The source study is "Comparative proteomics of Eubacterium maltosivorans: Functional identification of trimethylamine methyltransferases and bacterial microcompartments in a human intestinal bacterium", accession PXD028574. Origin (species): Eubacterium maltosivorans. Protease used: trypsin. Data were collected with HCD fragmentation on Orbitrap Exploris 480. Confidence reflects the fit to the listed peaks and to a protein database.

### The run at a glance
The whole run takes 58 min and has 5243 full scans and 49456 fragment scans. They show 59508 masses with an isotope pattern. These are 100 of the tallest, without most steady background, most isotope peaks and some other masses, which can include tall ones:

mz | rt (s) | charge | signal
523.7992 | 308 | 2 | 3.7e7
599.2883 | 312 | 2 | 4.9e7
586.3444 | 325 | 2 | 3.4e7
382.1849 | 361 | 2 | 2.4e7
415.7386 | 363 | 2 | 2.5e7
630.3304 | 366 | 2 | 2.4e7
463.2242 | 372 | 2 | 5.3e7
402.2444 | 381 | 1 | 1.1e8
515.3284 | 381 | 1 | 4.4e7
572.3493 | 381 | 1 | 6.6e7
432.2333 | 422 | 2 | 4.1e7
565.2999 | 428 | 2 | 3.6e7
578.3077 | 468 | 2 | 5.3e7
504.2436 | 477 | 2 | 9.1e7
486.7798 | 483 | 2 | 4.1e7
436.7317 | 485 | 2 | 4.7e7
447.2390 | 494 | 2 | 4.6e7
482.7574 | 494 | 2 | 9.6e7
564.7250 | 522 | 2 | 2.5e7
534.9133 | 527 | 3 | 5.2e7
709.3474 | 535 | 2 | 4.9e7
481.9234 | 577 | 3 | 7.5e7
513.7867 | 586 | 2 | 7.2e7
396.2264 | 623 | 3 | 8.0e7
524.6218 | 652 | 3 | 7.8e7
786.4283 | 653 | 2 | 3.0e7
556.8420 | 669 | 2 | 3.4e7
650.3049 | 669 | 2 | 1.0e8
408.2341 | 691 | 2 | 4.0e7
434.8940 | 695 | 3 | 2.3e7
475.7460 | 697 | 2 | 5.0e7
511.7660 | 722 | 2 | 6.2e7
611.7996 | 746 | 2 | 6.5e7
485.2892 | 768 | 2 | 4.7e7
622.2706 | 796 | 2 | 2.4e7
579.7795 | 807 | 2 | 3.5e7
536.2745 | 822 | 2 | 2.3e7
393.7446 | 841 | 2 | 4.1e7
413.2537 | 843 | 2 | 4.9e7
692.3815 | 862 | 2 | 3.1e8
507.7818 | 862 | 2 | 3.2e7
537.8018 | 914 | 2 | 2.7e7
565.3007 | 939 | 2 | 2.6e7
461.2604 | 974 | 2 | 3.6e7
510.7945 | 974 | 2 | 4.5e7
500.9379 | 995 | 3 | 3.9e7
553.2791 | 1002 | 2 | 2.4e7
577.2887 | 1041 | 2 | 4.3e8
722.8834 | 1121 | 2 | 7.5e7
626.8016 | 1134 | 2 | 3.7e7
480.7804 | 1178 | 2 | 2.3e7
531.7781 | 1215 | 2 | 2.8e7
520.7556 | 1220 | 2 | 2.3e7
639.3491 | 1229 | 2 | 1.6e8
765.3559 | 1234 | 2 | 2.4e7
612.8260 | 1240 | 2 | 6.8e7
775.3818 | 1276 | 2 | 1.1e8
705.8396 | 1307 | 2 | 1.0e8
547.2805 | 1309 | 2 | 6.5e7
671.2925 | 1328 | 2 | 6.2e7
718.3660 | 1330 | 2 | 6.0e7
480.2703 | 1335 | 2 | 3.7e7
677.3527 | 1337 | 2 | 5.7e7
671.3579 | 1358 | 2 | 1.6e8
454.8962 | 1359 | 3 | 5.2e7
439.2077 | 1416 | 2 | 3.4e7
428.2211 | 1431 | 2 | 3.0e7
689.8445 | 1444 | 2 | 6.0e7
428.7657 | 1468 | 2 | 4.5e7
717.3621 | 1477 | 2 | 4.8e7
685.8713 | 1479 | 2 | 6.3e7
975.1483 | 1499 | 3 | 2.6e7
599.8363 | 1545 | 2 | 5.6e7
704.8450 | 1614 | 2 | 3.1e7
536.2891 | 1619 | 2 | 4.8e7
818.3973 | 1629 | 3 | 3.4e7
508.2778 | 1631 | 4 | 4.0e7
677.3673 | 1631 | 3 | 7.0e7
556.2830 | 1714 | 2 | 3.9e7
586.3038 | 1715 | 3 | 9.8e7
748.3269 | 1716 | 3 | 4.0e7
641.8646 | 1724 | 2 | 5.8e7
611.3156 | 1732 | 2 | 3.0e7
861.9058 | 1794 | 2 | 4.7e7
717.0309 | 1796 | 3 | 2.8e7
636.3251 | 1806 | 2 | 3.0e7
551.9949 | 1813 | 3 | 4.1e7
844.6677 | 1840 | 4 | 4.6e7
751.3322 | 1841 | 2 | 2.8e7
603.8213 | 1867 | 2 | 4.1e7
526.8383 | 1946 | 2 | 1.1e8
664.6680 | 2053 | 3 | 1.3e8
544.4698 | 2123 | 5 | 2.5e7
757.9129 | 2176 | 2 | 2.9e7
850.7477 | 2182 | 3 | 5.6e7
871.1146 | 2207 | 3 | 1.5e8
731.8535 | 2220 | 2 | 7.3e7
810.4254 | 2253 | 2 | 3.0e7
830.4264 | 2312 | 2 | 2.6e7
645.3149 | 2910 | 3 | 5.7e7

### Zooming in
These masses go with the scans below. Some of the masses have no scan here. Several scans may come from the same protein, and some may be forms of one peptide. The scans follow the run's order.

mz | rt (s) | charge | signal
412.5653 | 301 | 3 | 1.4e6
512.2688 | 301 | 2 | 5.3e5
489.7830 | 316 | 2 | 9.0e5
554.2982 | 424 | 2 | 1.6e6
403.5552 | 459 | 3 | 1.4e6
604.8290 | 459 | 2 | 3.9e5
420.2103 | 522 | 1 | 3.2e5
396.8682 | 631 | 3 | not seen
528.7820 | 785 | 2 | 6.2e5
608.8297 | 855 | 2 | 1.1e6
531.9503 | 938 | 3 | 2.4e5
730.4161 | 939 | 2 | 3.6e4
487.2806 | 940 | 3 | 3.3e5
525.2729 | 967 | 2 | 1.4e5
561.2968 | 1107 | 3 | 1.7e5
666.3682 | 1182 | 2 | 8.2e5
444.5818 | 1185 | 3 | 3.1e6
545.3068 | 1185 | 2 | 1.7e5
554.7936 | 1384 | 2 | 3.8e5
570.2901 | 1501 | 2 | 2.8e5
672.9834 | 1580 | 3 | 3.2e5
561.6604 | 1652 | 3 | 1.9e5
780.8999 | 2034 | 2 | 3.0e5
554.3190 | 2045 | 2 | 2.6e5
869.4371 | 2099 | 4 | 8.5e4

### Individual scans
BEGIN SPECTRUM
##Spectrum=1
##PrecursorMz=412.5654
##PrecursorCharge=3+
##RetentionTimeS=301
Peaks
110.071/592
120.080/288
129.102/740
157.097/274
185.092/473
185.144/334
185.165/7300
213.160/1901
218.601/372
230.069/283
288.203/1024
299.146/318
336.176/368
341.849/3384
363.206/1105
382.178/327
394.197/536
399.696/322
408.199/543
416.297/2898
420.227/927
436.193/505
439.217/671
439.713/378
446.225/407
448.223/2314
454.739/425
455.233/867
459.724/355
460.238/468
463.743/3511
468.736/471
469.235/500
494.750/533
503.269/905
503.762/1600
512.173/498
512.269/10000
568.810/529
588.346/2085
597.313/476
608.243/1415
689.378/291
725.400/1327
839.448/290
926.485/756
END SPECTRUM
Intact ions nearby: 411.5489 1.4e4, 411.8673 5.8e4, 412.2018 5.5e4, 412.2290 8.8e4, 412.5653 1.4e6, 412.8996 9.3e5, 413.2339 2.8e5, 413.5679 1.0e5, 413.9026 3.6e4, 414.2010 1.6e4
ID: VLPSNHGDLRK
Certainty: 99%
Identified fragments: 512.269 is y9++, 185.165 is a2, 463.743 is y8++, 341.849 is y9+++, 416.297 is y3, 588.346 is y5, 213.160 is b2, 608.243 is internal PSNHGD, 725.400 is y6, 363.206 is y6++, 420.227 is y7++, 503.269 is y9-H2O++, 455.233 is y8-NH3++, 926.485 is y8, 129.102 is y1-H2O, 110.071 is imm. H, 568.810 is y10++, 436.193 is internal PSNH, 185.092 is internal PS, 454.739 is y8-H2O++, 839.448 is y7, 157.097 is internal PS-CO

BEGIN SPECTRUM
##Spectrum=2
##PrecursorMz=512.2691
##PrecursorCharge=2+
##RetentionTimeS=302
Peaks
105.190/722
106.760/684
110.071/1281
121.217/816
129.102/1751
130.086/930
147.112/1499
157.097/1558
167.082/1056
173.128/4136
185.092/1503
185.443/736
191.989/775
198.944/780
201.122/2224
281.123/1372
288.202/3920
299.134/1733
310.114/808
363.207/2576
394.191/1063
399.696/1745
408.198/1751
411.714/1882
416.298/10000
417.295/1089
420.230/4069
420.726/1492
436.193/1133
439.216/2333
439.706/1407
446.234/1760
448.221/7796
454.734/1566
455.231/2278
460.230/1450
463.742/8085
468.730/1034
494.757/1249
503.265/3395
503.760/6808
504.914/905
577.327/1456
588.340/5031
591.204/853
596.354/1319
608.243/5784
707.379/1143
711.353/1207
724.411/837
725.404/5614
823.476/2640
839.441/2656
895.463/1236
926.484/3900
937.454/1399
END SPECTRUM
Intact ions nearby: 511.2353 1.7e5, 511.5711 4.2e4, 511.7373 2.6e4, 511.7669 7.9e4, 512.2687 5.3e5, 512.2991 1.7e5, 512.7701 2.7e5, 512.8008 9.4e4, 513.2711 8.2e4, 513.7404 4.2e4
Compared with scan 1, the neutral mass is about 212.15 Da lighter. The two peak together, so the shorter may have broken off the longer in the ion source. Shared peaks include that scan's y3, y5, y6, y6++, y7, y7++, y8 and y8++.
ID: PSNHGDLRK
Certainty: 99%
Identified fragments: 416.298 is y3, 463.742 is y8++, 503.760 is p-NH3++, 608.243 is b6, 725.404 is y6, 588.340 is y5, 420.230 is y7++, 926.484 is y8, 503.265 is p-H2O++, 839.441 is y7, 363.207 is y6++, 439.216 is b8++, 455.231 is y8-NH3++, 411.714 is y7-NH3++, 129.102 is y1-H2O, 408.198 is a4, 299.134 is b3, 454.734 is y8-H2O++, 157.097 is a2, 185.092 is b2, 147.112 is y1, 281.123 is b3-H2O, 110.071 is imm. H, 436.193 is b4, 167.082 is b2-H2O, 130.086 is y1-NH3, 591.204 is b6-NH3, 310.114 is internal HGD

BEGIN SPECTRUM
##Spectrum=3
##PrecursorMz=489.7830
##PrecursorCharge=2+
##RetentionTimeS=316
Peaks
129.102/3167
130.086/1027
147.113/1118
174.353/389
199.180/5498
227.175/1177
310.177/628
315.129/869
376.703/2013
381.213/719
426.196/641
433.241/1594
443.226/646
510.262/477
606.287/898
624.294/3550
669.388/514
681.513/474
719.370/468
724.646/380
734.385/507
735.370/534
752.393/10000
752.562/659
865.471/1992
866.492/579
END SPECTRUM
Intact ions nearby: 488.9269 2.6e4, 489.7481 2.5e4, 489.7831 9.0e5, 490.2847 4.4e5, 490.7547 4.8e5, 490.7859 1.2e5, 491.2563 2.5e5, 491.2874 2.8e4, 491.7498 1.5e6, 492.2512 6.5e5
ID: LIKNEAYK
Certainty: 99%
Identified fragments: 752.393 is y6, 199.180 is a2, 624.294 is y5, 129.102 is y1-H2O, 376.703 is y6++, 865.471 is y7, 433.241 is y7++, 227.175 is b2, 147.113 is y1, 130.086 is y1-NH3, 606.287 is y5-H2O, 315.129 is internal NEA, 381.213 is y3, 443.226 is internal KNEA, 310.177 is y2, 735.370 is y6-NH3, 669.388 is b6, 734.385 is y6-H2O, 510.262 is y4

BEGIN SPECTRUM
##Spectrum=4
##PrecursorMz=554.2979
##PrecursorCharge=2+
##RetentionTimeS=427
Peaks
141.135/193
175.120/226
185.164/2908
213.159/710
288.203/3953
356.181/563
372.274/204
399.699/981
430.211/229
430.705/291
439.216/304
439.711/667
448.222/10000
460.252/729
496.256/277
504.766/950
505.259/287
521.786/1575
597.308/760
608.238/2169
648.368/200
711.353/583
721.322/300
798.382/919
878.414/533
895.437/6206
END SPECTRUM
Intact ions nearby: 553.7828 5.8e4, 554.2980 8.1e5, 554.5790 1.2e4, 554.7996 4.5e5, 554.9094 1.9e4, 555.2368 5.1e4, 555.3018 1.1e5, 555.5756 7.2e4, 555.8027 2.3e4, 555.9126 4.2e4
Relative to scan 1, the neutral mass is about 128.09 Da lighter. Recurring here: that scan's b2. Shifted by that mass, divided by the ion's charge: that scan's y3 to 288.203 (y2 here), y5 to 460.252 (y4 here), y6 to 597.308 (y5 here), y7 to 711.353 (y6 here), y7++ to 356.181 (y6++ here).
ID: VLPSNHGDLR
Certainty: 99%
Identified fragments: 448.222 is y8++, 895.437 is y8, 288.203 is y2, 185.164 is a2, 608.238 is internal PSNHGD, 399.699 is y7++, 504.766 is y9++, 798.382 is y7, 597.308 is y5, 460.252 is y4, 213.159 is b2, 439.711 is y8-NH3++, 711.353 is y6, 356.181 is y6++, 878.414 is y8-NH3, 439.216 is y8-H2O++, 496.256 is y9-NH3++, 175.120 is y1

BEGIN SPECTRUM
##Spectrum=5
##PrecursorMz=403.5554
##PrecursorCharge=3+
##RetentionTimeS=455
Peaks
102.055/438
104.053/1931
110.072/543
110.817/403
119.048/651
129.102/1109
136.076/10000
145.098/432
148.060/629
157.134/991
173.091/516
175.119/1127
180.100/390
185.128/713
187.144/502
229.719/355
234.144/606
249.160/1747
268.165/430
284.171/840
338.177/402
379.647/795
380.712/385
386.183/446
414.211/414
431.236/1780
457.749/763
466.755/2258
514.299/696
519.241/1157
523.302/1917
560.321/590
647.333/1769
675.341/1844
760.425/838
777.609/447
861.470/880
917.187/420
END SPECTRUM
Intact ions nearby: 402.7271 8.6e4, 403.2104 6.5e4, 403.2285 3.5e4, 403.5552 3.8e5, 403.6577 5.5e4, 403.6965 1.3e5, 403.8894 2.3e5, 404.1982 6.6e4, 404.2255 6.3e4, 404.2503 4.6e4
ID: YLATIKKENE
Certainty: 99%
Identified fragments: 136.076 is imm. Y, 466.755 is y8++, 523.302 is y9++, 431.236 is y7++, 647.333 is y5, 249.160 is a2, 519.241 is y4, 157.134 is internal LA-CO, 861.470 is y7, 760.425 is y6, 457.749 is y8-H2O++, 185.128 is internal LA, 514.299 is y9-H2O++, 148.060 is y1, 173.091 is internal AT, 102.055 is imm. E, 145.098 is internal AT-CO, 380.712 is y6++

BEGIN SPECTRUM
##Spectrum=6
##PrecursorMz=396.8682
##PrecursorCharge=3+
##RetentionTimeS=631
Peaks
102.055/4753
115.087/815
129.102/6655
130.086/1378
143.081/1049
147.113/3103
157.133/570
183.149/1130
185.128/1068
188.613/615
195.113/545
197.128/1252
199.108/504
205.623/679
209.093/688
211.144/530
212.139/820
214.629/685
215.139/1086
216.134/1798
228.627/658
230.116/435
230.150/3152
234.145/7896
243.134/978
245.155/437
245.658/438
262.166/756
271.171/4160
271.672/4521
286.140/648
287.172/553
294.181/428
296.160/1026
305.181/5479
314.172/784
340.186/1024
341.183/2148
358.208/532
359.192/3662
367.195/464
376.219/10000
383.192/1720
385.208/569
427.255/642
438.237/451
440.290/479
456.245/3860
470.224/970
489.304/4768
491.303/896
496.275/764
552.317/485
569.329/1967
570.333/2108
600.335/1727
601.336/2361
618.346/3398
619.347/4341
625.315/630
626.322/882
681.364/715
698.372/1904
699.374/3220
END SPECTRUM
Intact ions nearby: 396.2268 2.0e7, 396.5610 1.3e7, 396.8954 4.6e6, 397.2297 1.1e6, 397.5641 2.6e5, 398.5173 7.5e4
ID: not identified
Some peaks fit a peptide that may have been co-isolated: TKEPIEIAASK, 3+, precursor 396.23. Ions: 147.113 is y1, 230.150 is b2, 234.145 is y2, 305.181 is y3, 359.192 is b3, 376.219 is y4, 456.245 is b4, 489.304 is y5, 569.329 is b5, 618.346 is y6, 698.372 is b6

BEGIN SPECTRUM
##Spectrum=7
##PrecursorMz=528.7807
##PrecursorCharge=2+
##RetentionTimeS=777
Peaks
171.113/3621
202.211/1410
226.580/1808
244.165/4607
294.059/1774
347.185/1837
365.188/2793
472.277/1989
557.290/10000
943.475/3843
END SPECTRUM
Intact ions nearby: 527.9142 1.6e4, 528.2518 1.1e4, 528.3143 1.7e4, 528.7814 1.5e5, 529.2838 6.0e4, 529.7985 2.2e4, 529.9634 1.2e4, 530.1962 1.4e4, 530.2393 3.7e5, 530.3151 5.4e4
ID: LGDTLPSEPK
Certainty: 90%
Identified fragments: 557.290 is y5, 244.165 is y2, 943.475 is y9, 171.113 is b2

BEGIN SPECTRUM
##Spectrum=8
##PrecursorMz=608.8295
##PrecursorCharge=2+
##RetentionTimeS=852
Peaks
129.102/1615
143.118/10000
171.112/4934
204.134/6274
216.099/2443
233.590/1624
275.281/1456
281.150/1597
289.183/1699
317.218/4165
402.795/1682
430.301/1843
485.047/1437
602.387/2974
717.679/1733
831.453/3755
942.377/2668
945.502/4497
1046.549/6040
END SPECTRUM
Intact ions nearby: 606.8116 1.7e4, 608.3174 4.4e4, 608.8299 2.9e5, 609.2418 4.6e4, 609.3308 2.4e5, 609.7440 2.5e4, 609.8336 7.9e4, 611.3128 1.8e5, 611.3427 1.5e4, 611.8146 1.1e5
ID: AVTNNDTALLGK
Certainty: 99%
Identified fragments: 143.118 is a2, 204.134 is y2, 1046.549 is y10, 171.112 is b2, 945.502 is y9, 317.218 is y3, 831.453 is y8, 602.387 is y6, 216.099 is internal TN, 430.301 is y4, 129.102 is y1-H2O

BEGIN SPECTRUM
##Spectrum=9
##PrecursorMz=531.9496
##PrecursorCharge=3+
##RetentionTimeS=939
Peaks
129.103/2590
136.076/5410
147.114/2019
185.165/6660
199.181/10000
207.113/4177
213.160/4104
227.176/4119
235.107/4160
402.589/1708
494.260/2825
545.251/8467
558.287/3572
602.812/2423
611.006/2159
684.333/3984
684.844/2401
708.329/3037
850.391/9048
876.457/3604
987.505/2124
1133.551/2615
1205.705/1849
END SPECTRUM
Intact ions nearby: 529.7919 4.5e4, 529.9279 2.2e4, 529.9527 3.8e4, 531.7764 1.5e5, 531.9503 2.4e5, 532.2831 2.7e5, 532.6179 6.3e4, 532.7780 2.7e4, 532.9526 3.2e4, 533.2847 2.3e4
ID: LLYAEQTEEIKEK
Certainty: 90%
Identified fragments: 199.181 is a2, 136.076 is imm. Y, 207.113 is internal YA-CO, 235.107 is internal YA, 227.176 is b2, 684.333 is y11++, 876.457 is y7, 558.287 is y9-H2O++, 494.260 is y8-NH3++, 1133.551 is y9, 129.103 is y1-H2O, 602.812 is y10++, 987.505 is y8-NH3, 147.114 is y1

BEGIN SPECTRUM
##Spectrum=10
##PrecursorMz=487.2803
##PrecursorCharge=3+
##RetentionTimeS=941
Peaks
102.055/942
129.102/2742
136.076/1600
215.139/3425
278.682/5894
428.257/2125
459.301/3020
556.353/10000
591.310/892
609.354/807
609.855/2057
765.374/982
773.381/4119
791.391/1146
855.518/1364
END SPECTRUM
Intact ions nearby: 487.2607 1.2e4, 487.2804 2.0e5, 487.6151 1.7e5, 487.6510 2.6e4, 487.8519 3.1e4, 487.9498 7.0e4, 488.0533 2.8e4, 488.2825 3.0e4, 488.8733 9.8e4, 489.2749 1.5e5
ID: ELAYKGEIPGVRK
Certainty: 90%
Identified fragments: 556.353 is y5, 278.682 is y5++, 773.381 is b7-H2O, 215.139 is a2, 459.301 is y4, 129.102 is y1-H2O, 428.257 is y8++, 136.076 is imm. Y, 855.518 is y8, 791.391 is b7, 102.055 is a1, 609.354 is y11++

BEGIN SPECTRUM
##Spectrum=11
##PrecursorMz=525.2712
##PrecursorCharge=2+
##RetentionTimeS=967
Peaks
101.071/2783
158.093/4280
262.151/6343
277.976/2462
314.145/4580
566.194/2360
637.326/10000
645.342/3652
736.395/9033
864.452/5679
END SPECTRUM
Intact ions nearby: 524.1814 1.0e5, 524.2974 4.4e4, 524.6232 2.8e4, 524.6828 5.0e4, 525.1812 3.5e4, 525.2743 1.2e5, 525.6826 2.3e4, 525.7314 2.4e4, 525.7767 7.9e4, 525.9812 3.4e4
ID: NAQVIFDSR
Certainty: 99%
Identified fragments: 637.326 is y5, 736.395 is y6, 262.151 is y2, 864.452 is y7, 314.145 is b3, 158.093 is a2, 101.071 is imm. Q

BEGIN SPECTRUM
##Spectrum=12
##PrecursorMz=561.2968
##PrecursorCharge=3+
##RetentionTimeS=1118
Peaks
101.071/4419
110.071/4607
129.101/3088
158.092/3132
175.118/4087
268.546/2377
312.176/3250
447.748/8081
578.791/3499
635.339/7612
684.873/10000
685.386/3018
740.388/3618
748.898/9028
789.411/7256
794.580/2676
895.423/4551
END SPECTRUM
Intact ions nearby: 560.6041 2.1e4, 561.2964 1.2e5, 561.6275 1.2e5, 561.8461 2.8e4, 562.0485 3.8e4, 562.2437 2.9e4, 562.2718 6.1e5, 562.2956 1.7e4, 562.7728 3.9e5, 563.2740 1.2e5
ID: NAQVIFDSRLPEHR
Certainty: 99%
Identified fragments: 684.873 is y11++, 748.898 is y12++, 447.748 is y7++, 635.339 is y10++, 110.071 is imm. H, 101.071 is imm. Q, 175.118 is y1, 740.388 is y12-NH3++, 578.791 is y9++, 312.176 is y2, 158.092 is a2

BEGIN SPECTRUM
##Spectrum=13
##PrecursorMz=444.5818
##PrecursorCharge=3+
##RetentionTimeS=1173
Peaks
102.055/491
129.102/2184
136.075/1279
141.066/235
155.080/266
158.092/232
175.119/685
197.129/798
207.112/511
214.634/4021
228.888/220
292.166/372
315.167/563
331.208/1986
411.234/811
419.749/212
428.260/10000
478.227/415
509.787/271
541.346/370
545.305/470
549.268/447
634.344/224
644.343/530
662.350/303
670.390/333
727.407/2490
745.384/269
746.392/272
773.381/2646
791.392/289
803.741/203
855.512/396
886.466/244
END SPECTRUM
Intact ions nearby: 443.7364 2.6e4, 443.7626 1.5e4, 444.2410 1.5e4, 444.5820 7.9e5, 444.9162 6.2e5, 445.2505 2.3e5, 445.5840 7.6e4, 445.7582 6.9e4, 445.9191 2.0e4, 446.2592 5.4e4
Against scan 10, the neutral mass is about 128.10 Da lighter. The peaks in common include that scan's b7. Moved by the same mass, divided by the ion's charge: that scan's y4 to 331.208 (y3 here), y5 to 428.260 (y4 here), y5++ to 214.634 (y4++ here), y8 to 727.407 (y7 here), y11++ to 545.305 (y10++ here).
ID: ELAYKGEIPGVR
Certainty: 99%
Identified fragments: 428.260 is y4, 214.634 is y4++, 773.381 is b7-H2O, 727.407 is y7, 331.208 is y3, 136.075 is imm. Y, 411.234 is y4-NH3, 175.119 is y1, 315.167 is internal KGE, 644.343 is b6-H2O, 102.055 is a1, 545.305 is y10++, 478.227 is internal YKGE, 292.166 is internal YK, 541.346 is y5, 670.390 is y6, 662.350 is b6, 791.392 is b7, 509.787 is y9++, 155.080 is internal PG, 886.466 is b8-H2O, 158.092 is y1-NH3

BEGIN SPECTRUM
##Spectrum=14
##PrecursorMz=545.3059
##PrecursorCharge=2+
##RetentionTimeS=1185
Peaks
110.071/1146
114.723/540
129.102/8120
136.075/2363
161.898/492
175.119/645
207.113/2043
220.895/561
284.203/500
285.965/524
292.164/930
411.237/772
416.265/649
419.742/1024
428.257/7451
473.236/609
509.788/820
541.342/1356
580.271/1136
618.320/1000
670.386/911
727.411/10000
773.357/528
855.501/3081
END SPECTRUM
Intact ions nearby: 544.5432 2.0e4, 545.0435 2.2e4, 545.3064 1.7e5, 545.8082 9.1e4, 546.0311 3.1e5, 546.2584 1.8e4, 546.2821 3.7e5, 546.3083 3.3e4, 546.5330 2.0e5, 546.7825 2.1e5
Compared with scan 13, this peptide measures about 242.13 Da lighter. The two peak together, so the shorter may have broken off the longer in the ion source. Recurring here: that scan's y1, y4, y5, y6, y7 and y9++.
ID: AYKGEIPGVR
Certainty: 99%
Identified fragments: 727.411 is y7, 428.257 is y4, 855.501 is y8, 136.075 is imm. Y, 207.113 is a2, 541.342 is y5, 419.742 is y8-NH3++, 292.164 is internal YK, 670.386 is y6, 509.788 is y9++, 411.237 is y4-NH3, 175.119 is y1

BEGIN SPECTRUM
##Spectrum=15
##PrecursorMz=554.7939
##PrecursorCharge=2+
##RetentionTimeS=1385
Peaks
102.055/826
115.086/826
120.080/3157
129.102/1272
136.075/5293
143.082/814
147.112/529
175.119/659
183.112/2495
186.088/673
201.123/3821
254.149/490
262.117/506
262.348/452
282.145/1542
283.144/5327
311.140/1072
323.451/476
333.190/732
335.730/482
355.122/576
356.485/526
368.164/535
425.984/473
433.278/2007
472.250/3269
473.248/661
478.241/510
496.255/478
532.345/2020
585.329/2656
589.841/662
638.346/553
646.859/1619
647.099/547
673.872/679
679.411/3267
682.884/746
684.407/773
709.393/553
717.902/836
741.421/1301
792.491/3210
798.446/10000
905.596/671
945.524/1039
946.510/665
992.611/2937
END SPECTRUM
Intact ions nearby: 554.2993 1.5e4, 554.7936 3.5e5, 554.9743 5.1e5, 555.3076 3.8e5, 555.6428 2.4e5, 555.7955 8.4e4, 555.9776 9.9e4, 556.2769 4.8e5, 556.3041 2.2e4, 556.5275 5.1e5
ID: YFGGVIPAER
Certainty: 99%
Identified fragments: 798.446 is y8, 283.144 is a2, 136.075 is imm. Y, 472.250 is y4, 120.080 is imm. F, 585.329 is y5, 741.421 is y7, 311.140 is b2, 945.524 is y9, 102.055 is imm. E, 684.407 is y6, 175.119 is y1, 368.164 is b3, 262.117 is internal FGG
Probable second peptide in the scan: EVAANGESILFVGTKK, 3+, precursor 554.97. Ions: 147.112 is y1, 433.278 is y4, 532.345 is y5, 679.411 is y6, 992.611 is y9

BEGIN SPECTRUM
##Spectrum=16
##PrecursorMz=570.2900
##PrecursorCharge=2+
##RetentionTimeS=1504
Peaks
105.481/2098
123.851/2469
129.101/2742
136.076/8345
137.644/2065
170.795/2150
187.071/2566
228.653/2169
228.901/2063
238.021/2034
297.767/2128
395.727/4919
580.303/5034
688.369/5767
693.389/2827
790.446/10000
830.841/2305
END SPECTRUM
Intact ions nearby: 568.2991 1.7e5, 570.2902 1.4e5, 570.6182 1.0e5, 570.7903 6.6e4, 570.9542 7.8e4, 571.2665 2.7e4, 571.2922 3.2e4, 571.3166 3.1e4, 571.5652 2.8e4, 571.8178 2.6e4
ID: EGYPIEYIR
Certainty: 99%
Identified fragments: 790.446 is y6, 136.076 is imm. Y, 580.303 is y4, 395.727 is y6++, 693.389 is y5, 187.071 is b2

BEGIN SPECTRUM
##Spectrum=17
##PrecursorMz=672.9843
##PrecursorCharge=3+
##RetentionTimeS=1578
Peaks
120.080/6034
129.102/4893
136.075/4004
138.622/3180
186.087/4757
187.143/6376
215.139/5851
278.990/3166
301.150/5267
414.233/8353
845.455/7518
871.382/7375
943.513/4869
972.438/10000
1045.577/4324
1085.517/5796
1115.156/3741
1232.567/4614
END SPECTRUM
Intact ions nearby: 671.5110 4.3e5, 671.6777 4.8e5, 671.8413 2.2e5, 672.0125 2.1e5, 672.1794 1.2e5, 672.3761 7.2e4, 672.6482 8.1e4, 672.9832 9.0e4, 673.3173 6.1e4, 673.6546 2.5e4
ID: LTGYDAYFLTGTDEHGQK at M+1
Certainty: 90%
Identified fragments: 972.438 is y9, 871.382 is y8, 187.143 is a2, 120.080 is imm. F, 215.139 is b2, 1085.517 is y10, 129.102 is y1-H2O, 186.087 is internal GQ, 1232.567 is y11, 136.075 is imm. Y

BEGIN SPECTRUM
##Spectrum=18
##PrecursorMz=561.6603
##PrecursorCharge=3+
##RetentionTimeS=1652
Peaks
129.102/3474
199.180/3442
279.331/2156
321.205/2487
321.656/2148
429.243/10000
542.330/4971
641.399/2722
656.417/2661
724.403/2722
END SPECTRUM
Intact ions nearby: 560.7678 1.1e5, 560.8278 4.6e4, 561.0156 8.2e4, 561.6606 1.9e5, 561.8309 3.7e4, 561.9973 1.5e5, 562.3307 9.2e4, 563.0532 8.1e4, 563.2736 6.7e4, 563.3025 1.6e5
ID: KLSILTVDGDVIPAGGK
Certainty: 60%
Other contenders: other - 40%
Identified fragments: 429.243 is y5, 542.330 is y6, 129.102 is y1-H2O, 641.399 is y7, 321.205 is y7++

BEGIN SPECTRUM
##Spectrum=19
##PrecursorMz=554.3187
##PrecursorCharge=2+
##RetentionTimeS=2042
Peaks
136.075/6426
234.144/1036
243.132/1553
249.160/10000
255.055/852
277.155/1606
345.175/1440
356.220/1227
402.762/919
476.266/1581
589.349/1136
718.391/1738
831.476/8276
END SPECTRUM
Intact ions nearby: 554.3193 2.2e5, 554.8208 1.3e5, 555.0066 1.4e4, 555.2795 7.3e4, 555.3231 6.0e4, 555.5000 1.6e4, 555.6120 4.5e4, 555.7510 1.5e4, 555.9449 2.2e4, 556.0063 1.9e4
ID: YILELLESK
Certainty: 99%
Identified fragments: 249.160 is a2, 831.476 is y7, 136.075 is imm. Y, 718.391 is y6, 277.155 is b2, 476.266 is y4, 243.132 is internal LE, 345.175 is y3-H2O, 589.349 is y5, 234.144 is y2

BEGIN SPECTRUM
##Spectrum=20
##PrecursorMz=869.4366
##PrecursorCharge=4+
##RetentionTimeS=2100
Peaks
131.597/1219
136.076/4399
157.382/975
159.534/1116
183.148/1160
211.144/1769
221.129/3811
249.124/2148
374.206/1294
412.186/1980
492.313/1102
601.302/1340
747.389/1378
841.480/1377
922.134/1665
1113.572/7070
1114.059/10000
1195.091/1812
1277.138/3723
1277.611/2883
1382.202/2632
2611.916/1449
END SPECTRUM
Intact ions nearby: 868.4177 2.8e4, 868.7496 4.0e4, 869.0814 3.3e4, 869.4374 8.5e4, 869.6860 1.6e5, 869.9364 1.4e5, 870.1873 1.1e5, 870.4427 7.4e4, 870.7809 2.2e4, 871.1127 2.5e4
ID: TFYVTTPIYYPSGDLHIGHTYTTVAADTLTR
Certainty: 60%
Other contenders: other - 40%
Identified fragments: 1113.572 is y21++, 136.076 is imm. Y, 221.129 is a2, 249.124 is b2, 412.186 is b3, 1195.091 is y22++, 211.144 is internal PI, 747.389 is y7, 374.206 is y7++, 183.148 is internal PI-CO

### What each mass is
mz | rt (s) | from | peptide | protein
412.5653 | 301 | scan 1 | VLPSNHGDLRK | Transcriptional regulator (A0A2A5TGD6)
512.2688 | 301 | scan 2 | PSNHGDLRK | Transcriptional regulator (A0A2A5TGD6)
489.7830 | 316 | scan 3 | LIKNEAYK | Transcriptional regulator (A0A2A5TGD6)
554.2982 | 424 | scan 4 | VLPSNHGDLR | Transcriptional regulator (A0A2A5TGD6)
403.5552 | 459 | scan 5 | YLATIKKENE | Transcriptional regulator (A0A2A5TGD6)
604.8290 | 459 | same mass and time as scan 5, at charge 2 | YLATIKKENE | Transcriptional regulator (A0A2A5TGD6)
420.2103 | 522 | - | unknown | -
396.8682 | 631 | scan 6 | unknown | -
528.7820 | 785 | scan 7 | LGDTLPSEPK | HTH gntR-type domain-containing protein (A0A4V1GMD5)
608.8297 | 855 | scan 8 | AVTNNDTALLGK | HTH gntR-type domain-containing protein (A0A4V1GMD5)
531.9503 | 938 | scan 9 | LLYAEQTEEIKEK | HTH gntR-type domain-containing protein (A0A4V1GMD5)
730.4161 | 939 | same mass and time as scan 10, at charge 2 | ELAYKGEIPGVRK | rpsZ
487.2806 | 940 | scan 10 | ELAYKGEIPGVRK | rpsZ
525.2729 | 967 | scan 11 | NAQVIFDSR | HTH gntR-type domain-containing protein (A0A4V1GMD5)
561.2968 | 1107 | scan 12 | NAQVIFDSRLPEHR | HTH gntR-type domain-containing protein (A0A4V1GMD5)
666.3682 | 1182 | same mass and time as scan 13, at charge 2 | ELAYKGEIPGVR | rpsZ
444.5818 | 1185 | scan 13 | ELAYKGEIPGVR | rpsZ
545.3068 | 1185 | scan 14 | AYKGEIPGVR | rpsZ
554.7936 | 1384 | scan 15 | YFGGVIPAER | metG
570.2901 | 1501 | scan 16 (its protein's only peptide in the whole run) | EGYPIEYIR | murG (rests on one peptide)
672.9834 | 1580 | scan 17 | LTGYDAYFLTGTDEHGQK at M+1 | metG
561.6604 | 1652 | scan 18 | KLSILTVDGDVIPAGGK (uncertain) | metG, if the peptide is right
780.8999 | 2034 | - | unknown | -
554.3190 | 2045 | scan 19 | YILELLESK | HTH gntR-type domain-containing protein (A0A4V1GMD5)
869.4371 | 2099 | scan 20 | TFYVTTPIYYPSGDLHIGHTYTTVAADTLTR (uncertain) | metG, if the peptide is right

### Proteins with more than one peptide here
- Scans 1, 2, 3, 4 and 5: 5 peptides of Transcriptional regulator (CPZ25_004535, A0A2A5TGD6). These scans cover residues 61-68, 154-164 and 206-215 of its 215 residues.
- Scans 7, 8, 9, 11, 12 and 19: 6 peptides of HTH gntR-type domain-containing protein (CPZ25_016770, A0A4V1GMD5). These scans cover residues 40-49, 81-94, 379-387, 453-464 and 483-495 of its 497 residues.
- Scans 10, 13 and 14: 3 peptides of Small ribosomal subunit protein uS14 (rpsZ, A0A4V1GM17). These scans cover residues 46-58 of its 61 residues.
- Scans 15 and 17: 2 peptides of Methionine--tRNA ligase (metG, A0A4P9CBV5). These scans cover residues 40-57 and 369-378 of its 647 residues. Scans 18 and 20 may belong here too.